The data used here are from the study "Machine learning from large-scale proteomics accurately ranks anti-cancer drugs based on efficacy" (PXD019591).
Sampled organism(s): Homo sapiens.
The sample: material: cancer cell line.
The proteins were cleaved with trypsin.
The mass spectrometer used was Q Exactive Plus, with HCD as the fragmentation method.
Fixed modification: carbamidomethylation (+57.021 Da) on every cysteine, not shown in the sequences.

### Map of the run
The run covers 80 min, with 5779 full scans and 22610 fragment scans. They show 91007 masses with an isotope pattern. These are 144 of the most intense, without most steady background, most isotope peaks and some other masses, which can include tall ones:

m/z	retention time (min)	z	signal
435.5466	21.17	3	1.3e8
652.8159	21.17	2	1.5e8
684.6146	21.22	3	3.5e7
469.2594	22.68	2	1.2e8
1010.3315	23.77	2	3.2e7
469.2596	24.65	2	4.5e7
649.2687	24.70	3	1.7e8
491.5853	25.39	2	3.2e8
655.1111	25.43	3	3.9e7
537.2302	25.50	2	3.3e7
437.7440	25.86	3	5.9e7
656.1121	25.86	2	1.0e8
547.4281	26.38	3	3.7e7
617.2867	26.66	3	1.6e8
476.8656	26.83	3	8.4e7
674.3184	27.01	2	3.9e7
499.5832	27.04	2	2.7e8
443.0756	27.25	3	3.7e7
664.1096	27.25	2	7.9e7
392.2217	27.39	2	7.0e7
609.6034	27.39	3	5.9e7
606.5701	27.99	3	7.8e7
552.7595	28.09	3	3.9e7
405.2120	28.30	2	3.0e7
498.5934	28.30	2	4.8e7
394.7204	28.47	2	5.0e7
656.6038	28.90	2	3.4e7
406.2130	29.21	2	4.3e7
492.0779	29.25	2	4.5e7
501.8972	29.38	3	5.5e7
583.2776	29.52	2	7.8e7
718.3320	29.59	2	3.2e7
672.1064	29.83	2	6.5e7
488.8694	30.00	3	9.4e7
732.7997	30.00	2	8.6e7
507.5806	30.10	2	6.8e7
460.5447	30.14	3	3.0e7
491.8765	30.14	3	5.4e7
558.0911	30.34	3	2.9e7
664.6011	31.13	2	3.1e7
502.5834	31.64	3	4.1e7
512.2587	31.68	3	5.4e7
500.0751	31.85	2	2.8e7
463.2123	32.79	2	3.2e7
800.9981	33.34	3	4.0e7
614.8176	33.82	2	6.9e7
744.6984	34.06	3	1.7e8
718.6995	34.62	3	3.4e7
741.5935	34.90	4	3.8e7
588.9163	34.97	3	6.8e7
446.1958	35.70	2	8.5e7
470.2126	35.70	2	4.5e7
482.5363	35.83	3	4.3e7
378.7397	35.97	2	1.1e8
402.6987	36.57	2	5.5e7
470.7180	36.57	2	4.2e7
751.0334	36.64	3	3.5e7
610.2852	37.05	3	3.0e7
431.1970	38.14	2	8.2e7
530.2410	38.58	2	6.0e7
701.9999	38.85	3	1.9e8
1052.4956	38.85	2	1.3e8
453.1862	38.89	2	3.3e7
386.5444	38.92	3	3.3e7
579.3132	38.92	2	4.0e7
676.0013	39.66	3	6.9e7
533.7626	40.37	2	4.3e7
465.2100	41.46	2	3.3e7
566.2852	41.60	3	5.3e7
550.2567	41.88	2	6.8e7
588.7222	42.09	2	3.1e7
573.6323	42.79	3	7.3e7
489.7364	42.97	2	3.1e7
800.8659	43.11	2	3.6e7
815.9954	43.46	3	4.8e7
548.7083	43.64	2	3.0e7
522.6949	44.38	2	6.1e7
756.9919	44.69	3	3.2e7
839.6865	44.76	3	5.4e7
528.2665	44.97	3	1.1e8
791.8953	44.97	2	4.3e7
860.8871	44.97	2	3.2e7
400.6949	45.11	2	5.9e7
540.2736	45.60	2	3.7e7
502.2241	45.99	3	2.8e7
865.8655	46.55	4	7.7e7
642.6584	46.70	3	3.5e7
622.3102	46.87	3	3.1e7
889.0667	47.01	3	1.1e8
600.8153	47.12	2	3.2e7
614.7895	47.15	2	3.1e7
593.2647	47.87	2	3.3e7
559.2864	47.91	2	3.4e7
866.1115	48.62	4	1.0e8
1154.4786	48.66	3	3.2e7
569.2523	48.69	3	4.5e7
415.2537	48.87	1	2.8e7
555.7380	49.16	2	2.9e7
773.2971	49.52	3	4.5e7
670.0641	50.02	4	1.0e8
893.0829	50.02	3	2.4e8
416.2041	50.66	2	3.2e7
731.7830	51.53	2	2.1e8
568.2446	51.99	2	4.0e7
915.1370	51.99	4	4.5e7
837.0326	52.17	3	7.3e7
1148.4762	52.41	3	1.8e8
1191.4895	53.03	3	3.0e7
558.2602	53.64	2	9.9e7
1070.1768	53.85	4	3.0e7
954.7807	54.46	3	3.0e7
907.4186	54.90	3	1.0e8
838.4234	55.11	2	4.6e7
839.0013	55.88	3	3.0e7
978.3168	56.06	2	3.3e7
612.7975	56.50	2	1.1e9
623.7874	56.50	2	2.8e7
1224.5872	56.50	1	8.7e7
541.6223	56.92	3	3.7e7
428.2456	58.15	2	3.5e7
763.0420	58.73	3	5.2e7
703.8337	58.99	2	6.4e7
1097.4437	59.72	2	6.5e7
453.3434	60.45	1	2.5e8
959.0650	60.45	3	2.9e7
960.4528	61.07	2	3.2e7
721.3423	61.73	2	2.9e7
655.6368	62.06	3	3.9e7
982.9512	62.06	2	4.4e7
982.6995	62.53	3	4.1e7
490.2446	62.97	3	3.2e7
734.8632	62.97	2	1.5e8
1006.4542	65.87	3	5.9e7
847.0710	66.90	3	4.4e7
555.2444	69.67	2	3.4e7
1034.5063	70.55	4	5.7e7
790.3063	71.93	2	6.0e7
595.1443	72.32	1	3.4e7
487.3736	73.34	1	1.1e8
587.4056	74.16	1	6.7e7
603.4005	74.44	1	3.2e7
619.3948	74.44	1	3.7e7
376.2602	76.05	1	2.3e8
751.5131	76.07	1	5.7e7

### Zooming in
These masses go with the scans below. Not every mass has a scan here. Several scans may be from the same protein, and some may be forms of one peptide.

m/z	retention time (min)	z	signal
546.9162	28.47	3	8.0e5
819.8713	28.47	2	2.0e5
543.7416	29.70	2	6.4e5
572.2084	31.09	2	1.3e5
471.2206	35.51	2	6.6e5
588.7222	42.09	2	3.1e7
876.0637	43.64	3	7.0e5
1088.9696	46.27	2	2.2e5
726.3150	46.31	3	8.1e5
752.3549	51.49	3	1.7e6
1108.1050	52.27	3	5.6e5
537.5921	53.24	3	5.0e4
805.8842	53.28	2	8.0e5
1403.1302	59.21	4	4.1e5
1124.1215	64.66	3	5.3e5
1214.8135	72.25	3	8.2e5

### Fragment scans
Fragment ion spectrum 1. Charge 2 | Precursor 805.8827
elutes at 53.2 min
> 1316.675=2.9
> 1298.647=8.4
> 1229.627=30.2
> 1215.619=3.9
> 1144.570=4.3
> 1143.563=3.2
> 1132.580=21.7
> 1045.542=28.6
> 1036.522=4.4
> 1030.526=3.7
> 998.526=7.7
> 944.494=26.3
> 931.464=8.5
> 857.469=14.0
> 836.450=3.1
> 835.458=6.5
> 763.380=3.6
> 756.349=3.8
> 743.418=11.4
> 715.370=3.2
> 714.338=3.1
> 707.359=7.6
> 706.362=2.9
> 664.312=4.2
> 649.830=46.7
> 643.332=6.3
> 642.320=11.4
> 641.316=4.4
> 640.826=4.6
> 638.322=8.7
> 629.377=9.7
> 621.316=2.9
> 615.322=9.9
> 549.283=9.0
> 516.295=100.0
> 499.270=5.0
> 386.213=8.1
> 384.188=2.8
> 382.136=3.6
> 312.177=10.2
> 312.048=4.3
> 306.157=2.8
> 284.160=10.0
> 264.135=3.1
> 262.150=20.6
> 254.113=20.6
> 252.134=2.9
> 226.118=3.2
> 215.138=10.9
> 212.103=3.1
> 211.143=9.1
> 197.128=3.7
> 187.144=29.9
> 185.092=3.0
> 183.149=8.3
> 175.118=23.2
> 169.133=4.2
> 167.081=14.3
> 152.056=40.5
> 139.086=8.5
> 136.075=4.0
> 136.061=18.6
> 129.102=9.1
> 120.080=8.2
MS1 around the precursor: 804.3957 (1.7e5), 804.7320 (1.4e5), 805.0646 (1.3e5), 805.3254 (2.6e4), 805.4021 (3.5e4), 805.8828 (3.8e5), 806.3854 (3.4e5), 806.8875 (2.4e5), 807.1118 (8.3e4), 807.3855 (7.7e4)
Peak annotations:
y1 175.118
y2 306.157
y4 516.295
y5 629.377
y6 743.418
y7 857.469
y8 944.494
y9 1045.542
y10 1132.580
y11 1229.627
y11++ 615.322
b2 215.138
b3 382.136
y4-NH3 499.270
y12-H3PO4 1298.647
y12-H3PO4++ 649.830
b2-H2O 197.128
b3-H3PO4 284.160
a2 187.144
int. PS-H2O 167.081
int. IP-CO 183.149
int. PS 185.092
int. IP 211.143
Peptide matches: {"TIS(+79.97)PSTSNNIPLMR": 0.99}

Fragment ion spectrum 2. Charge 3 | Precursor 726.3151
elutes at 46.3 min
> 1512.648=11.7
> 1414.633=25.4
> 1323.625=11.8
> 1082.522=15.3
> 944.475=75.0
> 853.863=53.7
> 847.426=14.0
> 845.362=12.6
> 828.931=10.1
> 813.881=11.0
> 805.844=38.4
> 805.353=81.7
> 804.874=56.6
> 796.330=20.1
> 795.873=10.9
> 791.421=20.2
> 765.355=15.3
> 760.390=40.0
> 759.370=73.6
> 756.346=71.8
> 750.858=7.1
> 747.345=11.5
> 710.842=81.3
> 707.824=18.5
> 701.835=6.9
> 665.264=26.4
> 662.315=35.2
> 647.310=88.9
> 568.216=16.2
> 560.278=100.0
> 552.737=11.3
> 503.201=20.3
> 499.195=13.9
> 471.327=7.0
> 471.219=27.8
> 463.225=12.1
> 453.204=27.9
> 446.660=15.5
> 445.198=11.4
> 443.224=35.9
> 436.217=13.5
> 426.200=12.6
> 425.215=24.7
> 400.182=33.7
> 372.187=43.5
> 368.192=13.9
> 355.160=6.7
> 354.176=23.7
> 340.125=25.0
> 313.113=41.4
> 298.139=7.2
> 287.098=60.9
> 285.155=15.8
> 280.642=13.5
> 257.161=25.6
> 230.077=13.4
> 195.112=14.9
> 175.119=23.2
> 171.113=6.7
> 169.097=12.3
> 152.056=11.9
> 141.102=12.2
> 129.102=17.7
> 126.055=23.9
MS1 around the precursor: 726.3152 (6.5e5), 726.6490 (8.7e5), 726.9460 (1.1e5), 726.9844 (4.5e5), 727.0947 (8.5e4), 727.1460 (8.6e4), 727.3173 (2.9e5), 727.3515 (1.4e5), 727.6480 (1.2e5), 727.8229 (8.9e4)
Peak annotations:
y1 175.119
y4 463.225
y5 560.278
y5++ 280.642
y6 647.310
y7 760.390
y8 847.426
y9 944.475
y16++ 853.863
b3 230.077
b4 287.098
b5 400.182
b6 471.219
y7-NH3++ 372.187
y14-H3PO4 1414.633
y14-H3PO4++ 707.824
y15-H3PO4++ 756.346
y15-H2O++ 796.330
y16-H3PO4++ 804.874
b6-H2O 453.204
a6 443.224
int. AP-CO 141.102
int. AP 169.097
int. GL 171.113
int. PP 195.112
int. GGGL 285.155
int. PPPGS 436.217
int. PPGSC 499.195
Peptide matches: {"DGGGLAPPPGSCS(+79.97)PSLSPSSNR": 0.85, "DGGGLAPPPGS(+79.97)CSPSLSPSSNR": 0.15}

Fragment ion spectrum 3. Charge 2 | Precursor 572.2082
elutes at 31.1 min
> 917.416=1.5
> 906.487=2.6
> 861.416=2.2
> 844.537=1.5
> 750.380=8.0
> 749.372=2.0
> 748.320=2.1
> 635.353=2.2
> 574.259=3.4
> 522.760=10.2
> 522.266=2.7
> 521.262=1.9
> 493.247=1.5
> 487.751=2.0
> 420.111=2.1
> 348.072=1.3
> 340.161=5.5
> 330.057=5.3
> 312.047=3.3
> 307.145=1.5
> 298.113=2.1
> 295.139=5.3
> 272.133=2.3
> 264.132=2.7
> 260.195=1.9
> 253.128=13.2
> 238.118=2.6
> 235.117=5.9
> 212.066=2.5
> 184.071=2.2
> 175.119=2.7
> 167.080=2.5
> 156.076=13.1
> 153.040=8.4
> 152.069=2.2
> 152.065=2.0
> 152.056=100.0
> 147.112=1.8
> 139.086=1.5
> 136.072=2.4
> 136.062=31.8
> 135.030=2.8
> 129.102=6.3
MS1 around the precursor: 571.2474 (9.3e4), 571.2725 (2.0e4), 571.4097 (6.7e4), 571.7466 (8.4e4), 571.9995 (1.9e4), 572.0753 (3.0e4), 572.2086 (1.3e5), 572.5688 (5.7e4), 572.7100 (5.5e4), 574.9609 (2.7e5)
Peak annotations:
y1 156.076
y2 253.128
y3 340.161
y5 574.259
y7 748.320
y2-H2O 235.117
b2-NH3 212.066
b3-H3PO4 298.113
Peptide matches: {"NNS(+79.97)SSSFSPH": 0.85}

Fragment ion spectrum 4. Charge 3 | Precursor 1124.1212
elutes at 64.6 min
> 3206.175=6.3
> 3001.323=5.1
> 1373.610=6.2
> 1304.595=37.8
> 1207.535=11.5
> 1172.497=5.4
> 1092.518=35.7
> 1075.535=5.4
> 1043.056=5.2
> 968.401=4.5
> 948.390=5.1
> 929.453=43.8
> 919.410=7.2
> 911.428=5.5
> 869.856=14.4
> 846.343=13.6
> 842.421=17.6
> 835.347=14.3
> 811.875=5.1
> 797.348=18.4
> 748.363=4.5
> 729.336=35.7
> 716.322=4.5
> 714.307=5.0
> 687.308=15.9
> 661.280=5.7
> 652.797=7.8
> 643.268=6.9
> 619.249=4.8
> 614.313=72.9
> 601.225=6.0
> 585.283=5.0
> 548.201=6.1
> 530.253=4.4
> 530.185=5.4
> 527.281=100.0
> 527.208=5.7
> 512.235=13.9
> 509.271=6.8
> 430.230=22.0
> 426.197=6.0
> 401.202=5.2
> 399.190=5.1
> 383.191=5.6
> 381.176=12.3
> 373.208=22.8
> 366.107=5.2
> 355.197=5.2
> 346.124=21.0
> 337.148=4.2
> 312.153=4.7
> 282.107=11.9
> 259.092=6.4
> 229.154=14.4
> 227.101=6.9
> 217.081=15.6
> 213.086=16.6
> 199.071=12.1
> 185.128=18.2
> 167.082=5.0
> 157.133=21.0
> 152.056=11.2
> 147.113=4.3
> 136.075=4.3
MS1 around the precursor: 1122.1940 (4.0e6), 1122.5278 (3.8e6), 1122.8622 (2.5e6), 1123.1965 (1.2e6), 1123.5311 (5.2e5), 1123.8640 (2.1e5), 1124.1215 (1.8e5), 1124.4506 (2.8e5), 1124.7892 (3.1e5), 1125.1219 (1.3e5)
Peak annotations:
y1 147.113
y3 373.208
y4 430.230
y5 527.281
y6 614.313
y7 729.336
y8 842.421
y9 929.453
y10 1092.518
y11 1207.535
y12 1304.595
y12++ 652.797
y15++ 835.347
b2 185.128
b4 401.202
b5 530.253
b6 661.280
b9 948.390
y3-H2O 355.197
y5-H2O 509.271
y13-H3PO4 1373.610
y13-H3PO4++ 687.308
y16-H3PO4++ 869.856
b4-H2O 383.191
b5-H2O 512.235
b6-H2O 643.268
b7-H2O 714.307
b11-H2O 1172.497
b30-H2O 3206.175
a2 157.133
int. SE-H2O 199.071
int. PD 213.086
int. SE 217.081
int. PE 227.101
int. EE 259.092
int. SEE 346.124
int. S(+79.97)PT 366.107
int. PGPE 381.176
Y immonium 136.075
Peptide matches: {"ALSEEMADTLEEGSAS(+79.97)PTS(+79.97)PDYSLDSPGPEK": 0.95}

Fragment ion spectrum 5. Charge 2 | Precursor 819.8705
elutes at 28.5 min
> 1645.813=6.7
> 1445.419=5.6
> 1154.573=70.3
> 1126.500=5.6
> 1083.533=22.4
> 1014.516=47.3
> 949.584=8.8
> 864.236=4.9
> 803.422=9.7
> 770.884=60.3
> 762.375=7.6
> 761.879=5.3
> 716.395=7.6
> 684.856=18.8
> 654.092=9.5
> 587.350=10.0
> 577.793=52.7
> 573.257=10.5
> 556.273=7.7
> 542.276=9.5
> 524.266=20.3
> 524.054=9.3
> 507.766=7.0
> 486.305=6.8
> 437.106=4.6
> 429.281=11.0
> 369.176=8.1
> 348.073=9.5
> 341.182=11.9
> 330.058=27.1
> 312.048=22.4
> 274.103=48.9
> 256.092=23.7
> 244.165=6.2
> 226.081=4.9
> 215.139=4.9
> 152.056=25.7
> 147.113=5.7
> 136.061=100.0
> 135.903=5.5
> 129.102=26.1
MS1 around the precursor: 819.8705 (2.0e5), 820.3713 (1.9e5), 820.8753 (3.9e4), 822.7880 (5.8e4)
Peak annotations:
y1 147.113
y4 429.281
y5 486.305
y6 587.350
y7 716.395
y8 803.422
y10 1014.516
y10++ 507.766
b3 274.103
y1-H2O 129.102
y11-H3PO4 1083.533
y11-H3PO4++ 542.276
y12-H3PO4 1154.573
y12-H3PO4++ 577.793
y14-H3PO4++ 684.856
b3-H2O 256.092
b4-H2O 369.176
parent-H3PO4++ 770.884
int. TL 215.139
Peptide matches: {"GDTLAS(+79.97)PNSETGPGKK": 0.99}

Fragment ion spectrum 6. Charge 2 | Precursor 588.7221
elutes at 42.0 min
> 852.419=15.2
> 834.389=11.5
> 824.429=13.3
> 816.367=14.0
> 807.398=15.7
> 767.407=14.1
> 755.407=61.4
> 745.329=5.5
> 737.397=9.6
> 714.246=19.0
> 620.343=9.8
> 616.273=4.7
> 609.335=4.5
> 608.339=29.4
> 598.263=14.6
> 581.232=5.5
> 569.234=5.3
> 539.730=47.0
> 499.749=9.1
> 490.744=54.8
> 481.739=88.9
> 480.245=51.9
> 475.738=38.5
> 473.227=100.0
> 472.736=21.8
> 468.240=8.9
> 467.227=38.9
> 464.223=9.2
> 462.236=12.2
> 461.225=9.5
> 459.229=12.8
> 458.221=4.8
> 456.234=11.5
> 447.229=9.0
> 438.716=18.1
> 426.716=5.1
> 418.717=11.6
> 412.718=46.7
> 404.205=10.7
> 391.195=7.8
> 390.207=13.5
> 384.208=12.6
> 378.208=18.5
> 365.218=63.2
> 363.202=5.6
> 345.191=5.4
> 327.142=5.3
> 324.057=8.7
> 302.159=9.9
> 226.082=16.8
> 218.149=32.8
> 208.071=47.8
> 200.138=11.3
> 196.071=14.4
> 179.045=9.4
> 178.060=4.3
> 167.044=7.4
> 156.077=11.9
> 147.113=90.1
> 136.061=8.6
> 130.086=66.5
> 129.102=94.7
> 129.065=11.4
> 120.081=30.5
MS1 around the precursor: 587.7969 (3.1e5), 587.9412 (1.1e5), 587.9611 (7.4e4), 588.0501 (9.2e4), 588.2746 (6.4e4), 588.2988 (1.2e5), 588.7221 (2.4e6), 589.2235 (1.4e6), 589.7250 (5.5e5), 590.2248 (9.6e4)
Peak annotations:
y1 147.113
y2 218.149
y3 365.218
y4 480.245
y5 608.339
y6 755.407
y6++ 378.208
y1-H2O 129.102
y1-NH3 130.086
y2-H2O 200.138
y4-H2O 462.236
y6-H2O 737.397
y7-H3PO4 824.429
y7-H3PO4++ 412.718
y8-H3PO4++ 456.234
b3-H3PO4 324.057
b6-H3PO4 714.246
parent-H3PO4++ 539.730
int. FKD 391.195
F immonium 120.081
Peptide matches: {"S(+79.97)SS(+79.97)FKDFAK": 0.80, "SS(+79.97)S(+79.97)FKDFAK": 0.10}

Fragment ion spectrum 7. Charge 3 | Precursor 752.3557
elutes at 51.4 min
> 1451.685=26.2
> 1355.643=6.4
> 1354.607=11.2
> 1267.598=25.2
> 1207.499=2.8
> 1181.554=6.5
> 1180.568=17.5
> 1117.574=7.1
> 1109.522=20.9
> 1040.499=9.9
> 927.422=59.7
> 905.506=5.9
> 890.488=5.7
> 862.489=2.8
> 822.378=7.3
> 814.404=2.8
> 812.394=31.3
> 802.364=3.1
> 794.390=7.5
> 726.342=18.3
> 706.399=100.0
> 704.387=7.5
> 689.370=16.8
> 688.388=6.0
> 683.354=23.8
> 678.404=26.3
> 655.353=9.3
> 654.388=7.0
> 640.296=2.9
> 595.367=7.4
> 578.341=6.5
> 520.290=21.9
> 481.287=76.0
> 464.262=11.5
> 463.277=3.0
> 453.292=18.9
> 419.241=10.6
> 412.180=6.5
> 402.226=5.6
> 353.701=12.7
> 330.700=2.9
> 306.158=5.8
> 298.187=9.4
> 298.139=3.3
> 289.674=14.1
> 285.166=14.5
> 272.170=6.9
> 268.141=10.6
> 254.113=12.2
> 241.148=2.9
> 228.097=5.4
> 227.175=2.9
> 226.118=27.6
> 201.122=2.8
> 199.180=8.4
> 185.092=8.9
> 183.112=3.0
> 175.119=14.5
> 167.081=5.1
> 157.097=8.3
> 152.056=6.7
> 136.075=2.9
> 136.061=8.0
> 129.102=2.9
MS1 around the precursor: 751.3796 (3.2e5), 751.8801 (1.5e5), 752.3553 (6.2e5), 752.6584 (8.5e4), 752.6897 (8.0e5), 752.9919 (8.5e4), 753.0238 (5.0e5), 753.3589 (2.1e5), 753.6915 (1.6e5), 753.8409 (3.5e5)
Peak annotations:
y1 175.119
y2 306.158
y3 419.241
y4 520.290
y5 683.354
y6 812.394
y7 927.422
y8 1040.499
y9 1207.499
b2 285.166
b4 481.287
b4++ 241.148
b5 578.341
b5++ 289.674
b6 706.399
b6++ 353.701
b7++ 402.226
b8 890.488
y6-H2O 794.390
y9-H3PO4 1109.522
y10-H3PO4 1180.568
y11-H3PO4 1267.598
y13-H3PO4 1451.685
y13-H3PO4++ 726.342
b2-NH3 268.141
b4-H2O 463.277
b4-NH3 464.262
b6-H2O 688.388
b6-NH3 689.370
b11-H3PO4 1117.574
a4 453.292
a6 678.404
a8 862.489
int. PS-CO 157.097
int. PS-H2O 167.081
int. PS 185.092
int. PQ 226.118
Y immonium 136.075
Peptide matches: {"QRPVPQPSSAS(+79.97)LDEYTLMR": 0.95, "QRPVPQPSS(+79.97)ASLDEYTLMR": 0.05}

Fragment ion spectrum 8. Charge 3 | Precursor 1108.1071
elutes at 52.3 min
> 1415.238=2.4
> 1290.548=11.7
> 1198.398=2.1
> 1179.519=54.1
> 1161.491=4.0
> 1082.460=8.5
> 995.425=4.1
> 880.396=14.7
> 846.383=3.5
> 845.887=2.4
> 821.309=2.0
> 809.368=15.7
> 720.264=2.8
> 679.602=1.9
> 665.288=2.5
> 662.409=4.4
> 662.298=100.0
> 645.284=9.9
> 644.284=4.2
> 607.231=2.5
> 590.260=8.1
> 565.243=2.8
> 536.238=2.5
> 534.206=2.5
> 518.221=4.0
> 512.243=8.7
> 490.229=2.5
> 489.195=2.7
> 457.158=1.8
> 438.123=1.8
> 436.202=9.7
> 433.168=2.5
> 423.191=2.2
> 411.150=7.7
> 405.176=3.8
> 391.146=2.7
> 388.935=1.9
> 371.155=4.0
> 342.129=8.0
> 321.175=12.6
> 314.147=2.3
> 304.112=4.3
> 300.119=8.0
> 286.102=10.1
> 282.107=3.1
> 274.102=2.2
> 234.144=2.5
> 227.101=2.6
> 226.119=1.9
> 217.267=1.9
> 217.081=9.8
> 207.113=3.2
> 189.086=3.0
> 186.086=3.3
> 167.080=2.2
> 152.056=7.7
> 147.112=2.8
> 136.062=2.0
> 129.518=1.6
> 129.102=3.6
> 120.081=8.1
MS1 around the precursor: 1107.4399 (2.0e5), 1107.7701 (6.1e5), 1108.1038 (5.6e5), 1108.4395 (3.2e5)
Peak annotations:
y1 147.112
y2 234.144
y3 321.175
y4 436.202
y5 565.243
y6 662.298
y7 809.368
y8 880.396
y9 995.425
y10 1082.460
y11 1179.519
y11++ 590.260
y16++ 845.887
b2 217.081
b3 304.112
y1-H2O 129.102
y6-H2O 644.284
y11-H2O 1161.491
y12-NH3 1290.548
b3-H2O 286.102
b4-H2O 433.168
b6-H2O 607.231
a2 189.086
int. GQ 186.086
int. QP 226.119
int. PE 227.101
int. SDA 274.102
int. PSD-H2O 282.107
int. PSD 300.119
int. GQQ 314.147
int. PED 342.129
int. PSDA 371.155
int. TSDS 391.146
int. FPED 489.195
int. PTGQQ 512.243
int. PSDAF 518.221
F immonium 120.081
y6-H2O isotope 645.284
y16++ isotope 846.383
Peptide matches: {"TDSFSSMTSDSDTTS(+79.97)PTGQQPSDAFPEDSSK via the M+2 peak": 0.35, "TDSFSS(+79.97)MTSDSDTTSPTGQQPSDAFPEDSSK via the M+2 peak": 0.10, "TDSFSSMTS(+79.97)DSDTTSPTGQQPSDAFPEDSSK via the M+2 peak": 0.10, "TDSFS(+79.97)SMTSDSDTTSPTGQQPSDAFPEDSSK via the M+2 peak": 0.10}

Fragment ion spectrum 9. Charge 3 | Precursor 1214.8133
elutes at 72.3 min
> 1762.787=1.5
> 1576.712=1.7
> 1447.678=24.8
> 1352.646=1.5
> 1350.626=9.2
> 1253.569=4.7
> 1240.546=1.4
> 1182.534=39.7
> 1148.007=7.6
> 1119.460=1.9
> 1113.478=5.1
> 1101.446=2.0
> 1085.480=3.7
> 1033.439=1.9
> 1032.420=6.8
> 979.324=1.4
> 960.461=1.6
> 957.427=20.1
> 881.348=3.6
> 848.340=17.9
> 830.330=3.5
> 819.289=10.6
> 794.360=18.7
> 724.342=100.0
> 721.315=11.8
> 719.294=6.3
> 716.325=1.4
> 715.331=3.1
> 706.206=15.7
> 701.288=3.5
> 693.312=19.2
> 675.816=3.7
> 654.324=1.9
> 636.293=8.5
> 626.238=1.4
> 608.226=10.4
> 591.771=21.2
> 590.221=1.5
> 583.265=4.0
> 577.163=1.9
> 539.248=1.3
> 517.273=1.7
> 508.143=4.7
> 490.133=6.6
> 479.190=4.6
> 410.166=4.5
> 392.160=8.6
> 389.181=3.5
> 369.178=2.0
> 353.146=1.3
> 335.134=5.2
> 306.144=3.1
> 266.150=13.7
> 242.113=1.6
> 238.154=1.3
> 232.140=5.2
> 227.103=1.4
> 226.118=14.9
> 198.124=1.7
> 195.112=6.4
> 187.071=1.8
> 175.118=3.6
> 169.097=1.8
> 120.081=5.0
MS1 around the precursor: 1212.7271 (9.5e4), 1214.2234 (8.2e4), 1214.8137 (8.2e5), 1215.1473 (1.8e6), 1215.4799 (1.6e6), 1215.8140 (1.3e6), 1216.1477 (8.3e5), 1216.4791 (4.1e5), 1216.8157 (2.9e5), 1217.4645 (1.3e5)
Peak annotations:
y1 175.118
y2 232.140
y5 636.293
y6 693.312
y7 794.360
y8 957.427
y9 1085.480
y10 1182.534
y10++ 591.771
y11 1253.569
y12 1350.626
y12++ 675.816
y13 1447.678
y13++ 724.342
y14 1576.712
y16 1762.787
y22++ 1148.007
b5 508.143
y13-H2O++ 715.331
b4-H3PO4 353.146
b5-H3PO4 410.166
b5-H2O 490.133
b6-H2O 577.163
b7-H3PO4 626.238
b7-H2O 706.206
b8-H2O 819.289
b9-H2O 979.324
int. PA 169.097
int. GE 187.071
int. PP 195.112
int. PQ-CO 198.124
int. PQ 226.118
int. EP 227.103
int. PGS 242.113
int. PPA 266.150
int. PQY 389.181
int. PPAPQY 654.324
F immonium 120.081
Peptide matches: {"(-17.03)-QAS(+79.97)TGSELCSPS(+79.97)PGSGSFGEEPPAPQYTGPFCGR": 0.30, "(-17.03)-QAS(+79.97)TGSELCS(+79.97)PSPGSGSFGEEPPAPQYTGPFCGR": 0.25, "(-17.03)-QAS(+79.97)TGS(+79.97)ELCSPSPGSGSFGEEPPAPQYTGPFCGR": 0.15, "(-17.03)-QAST(+79.97)GS(+79.97)ELCSPSPGSGSFGEEPPAPQYTGPFCGR": 0.10}

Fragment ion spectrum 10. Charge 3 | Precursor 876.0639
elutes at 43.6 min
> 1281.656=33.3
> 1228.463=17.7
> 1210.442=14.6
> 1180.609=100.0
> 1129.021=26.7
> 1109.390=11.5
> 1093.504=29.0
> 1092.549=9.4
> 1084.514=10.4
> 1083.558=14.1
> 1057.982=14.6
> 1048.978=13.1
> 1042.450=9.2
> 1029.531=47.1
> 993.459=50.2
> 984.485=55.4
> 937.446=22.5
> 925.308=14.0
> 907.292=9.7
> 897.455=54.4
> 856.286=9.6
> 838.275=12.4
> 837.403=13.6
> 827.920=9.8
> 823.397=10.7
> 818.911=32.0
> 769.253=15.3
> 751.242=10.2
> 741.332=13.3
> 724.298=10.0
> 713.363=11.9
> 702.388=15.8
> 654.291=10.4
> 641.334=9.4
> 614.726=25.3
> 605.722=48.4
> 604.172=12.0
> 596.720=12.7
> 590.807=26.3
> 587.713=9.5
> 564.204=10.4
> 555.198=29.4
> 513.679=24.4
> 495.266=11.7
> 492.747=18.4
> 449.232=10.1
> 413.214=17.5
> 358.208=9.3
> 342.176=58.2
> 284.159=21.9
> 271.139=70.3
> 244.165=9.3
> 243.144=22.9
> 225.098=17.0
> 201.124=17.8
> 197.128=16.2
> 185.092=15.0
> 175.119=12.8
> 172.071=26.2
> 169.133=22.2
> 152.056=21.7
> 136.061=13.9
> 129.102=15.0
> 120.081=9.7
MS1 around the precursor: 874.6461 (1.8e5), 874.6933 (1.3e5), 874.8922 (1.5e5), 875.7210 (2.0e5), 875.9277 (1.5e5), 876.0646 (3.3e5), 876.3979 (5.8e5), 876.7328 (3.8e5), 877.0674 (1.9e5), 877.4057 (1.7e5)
Peak annotations:
y2 244.165
y3 358.208
y4 495.266
y8 897.455
y8++ 449.232
y9 984.485
y9++ 492.747
y10 1083.558
y11 1180.609
y11++ 590.807
y12 1281.656
y12++ 641.334
b2 225.098
b6 769.253
b7 856.286
y1-H2O 129.102
b5-H2O 604.172
b6-H2O 751.242
b7-H2O 838.275
b8-H2O 925.308
b9-H2O++ 513.679
b10-H2O++ 564.204
b11-H2O++ 614.726
int. PVS 284.159
F immonium 120.081
Peptide matches: {"HSS(+79.97)ETFSSTTTVTPVSPSFAHNPK": 0.80, "HSSET(+79.97)FSSTTTVTPVSPSFAHNPK": 0.10, "HS(+79.97)SETFSSTTTVTPVSPSFAHNPK": 0.05}

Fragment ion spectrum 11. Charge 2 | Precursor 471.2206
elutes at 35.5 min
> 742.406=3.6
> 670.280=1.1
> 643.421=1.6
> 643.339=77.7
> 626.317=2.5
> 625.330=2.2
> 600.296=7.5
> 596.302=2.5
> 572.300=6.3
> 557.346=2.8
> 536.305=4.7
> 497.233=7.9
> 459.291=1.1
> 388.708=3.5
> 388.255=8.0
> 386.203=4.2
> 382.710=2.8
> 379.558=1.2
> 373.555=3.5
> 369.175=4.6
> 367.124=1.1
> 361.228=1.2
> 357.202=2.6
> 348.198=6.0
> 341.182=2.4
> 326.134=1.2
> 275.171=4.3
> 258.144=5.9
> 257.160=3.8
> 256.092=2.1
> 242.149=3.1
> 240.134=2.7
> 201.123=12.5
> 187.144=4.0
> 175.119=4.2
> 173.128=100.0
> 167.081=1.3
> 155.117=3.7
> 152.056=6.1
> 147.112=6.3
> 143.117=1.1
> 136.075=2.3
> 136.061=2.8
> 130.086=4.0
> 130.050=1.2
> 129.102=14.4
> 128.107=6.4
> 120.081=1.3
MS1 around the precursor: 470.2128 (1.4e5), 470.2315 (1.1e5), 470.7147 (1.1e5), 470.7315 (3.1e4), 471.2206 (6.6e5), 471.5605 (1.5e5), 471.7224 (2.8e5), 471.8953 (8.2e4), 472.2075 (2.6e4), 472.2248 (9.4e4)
Peak annotations:
y1 147.112
y2 275.171
y3 388.255
y5 670.280
b2 201.123
y1-H2O 129.102
y1-NH3 130.086
y2-H2O 257.160
y2-NH3 258.144
y5-H3PO4 572.300
y6-H3PO4 643.339
y7-H3PO4 742.406
b4-H3PO4 341.182
a2 173.128
int. LQ 242.149
Peptide matches: {"TVAS(+79.97)DLQK": 0.99}

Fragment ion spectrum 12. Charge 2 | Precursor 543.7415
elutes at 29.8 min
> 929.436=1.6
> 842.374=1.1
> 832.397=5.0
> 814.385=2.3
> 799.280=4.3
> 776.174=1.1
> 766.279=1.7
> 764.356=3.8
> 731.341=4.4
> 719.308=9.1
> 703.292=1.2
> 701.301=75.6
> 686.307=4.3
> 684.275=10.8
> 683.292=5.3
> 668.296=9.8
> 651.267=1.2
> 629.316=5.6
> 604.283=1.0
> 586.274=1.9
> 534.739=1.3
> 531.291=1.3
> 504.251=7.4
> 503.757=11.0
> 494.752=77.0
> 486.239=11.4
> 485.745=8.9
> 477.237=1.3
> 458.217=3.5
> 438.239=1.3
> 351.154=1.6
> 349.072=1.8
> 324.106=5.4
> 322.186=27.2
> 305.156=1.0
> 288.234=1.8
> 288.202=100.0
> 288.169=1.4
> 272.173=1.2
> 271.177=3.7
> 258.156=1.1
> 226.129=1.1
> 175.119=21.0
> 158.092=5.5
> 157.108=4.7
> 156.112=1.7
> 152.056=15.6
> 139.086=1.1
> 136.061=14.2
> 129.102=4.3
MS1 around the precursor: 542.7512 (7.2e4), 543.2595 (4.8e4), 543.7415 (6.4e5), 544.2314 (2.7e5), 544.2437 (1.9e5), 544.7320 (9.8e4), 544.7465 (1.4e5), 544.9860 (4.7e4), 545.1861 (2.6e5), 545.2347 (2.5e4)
Peak annotations:
y1 175.119
y2 288.202
y4 531.291
b2 258.156
b6 799.280
y1-H2O 157.108
y1-NH3 158.092
y2-NH3 271.177
y6-H3PO4 731.341
y7-H3PO4 832.397
b4-H3PO4 458.217
b5-H3PO4 586.274
b6-H3PO4 701.301
b6-H3PO4++ 351.154
b7-H3PO4 814.385
parent-H3PO4++ 494.752
parent-H2O++ 534.739
Peptide matches: {"RTMS(+79.97)QDLR": 0.98}

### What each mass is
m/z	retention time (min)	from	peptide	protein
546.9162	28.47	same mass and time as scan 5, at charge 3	GDTLAS(+79.97)PNSETGPGKK	ARHGAP25
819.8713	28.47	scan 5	GDTLAS(+79.97)PNSETGPGKK	ARHGAP25
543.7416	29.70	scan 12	RTMS(+79.97)QDLR	ARHGAP25
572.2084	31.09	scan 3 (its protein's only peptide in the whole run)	NNS(+79.97)SSSFSPH	TATDN2 (rests on one peptide)
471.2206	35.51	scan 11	TVAS(+79.97)DLQK	SH3BP5L
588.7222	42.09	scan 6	S(+79.97)SS(+79.97)FKDFAK (site uncertain)	SASH3
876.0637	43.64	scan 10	HSS(+79.97)ETFSSTTTVTPVSPSFAHNPK (site uncertain)	IRS2
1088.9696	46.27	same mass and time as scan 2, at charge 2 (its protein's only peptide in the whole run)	DGGGLAPPPGSCS(+79.97)PSLSPSSNR (site uncertain)	RARA (rests on one peptide)
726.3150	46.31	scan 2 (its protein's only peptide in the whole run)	DGGGLAPPPGSCS(+79.97)PSLSPSSNR (site uncertain)	RARA (rests on one peptide)
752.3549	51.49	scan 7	QRPVPQPSSAS(+79.97)LDEYTLMR (site uncertain)	IRS2
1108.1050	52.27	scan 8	TDSFSSMTSDSDTTS(+79.97)PTGQQPSDAFPEDSSK via the M+2 peak (only a guess)	ARHGAP25, if the peptide is right
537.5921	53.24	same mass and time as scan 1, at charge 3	TIS(+79.97)PSTSNNIPLMR	PRKD1 (or a close relative)
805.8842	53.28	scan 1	TIS(+79.97)PSTSNNIPLMR	PRKD1 (or a close relative)
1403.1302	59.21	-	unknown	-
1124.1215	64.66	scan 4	ALSEEMADTLEEGSAS(+79.97)PTS(+79.97)PDYSLDSPGPEK	SASH3
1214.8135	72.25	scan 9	(-17.03)-QAS(+79.97)TGSELCSPS(+79.97)PGSGSFGEEPPAPQYTGPFCGR (site uncertain)	SASH3

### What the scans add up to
- Scans 4, 6 and 9: 3 peptides of SAM and SH3 domain-containing protein 3 (SASH3, O75995). These scans cover residues 25-33, 95-125 and 144-177 of its 380 residues.
- Scans 5 and 12: 2 peptides of Rho GTPase-activating protein 25 (ARHGAP25, P42331). These scans cover residues 484-491 and 528-543 of its 645 residues. Scan 8 may belong here too.
- Scans 7 and 10: 2 peptides of Insulin receptor substrate 2 (IRS2, Q9Y4H2). These scans cover residues 584-602 and 1147-1170 of its 1338 residues.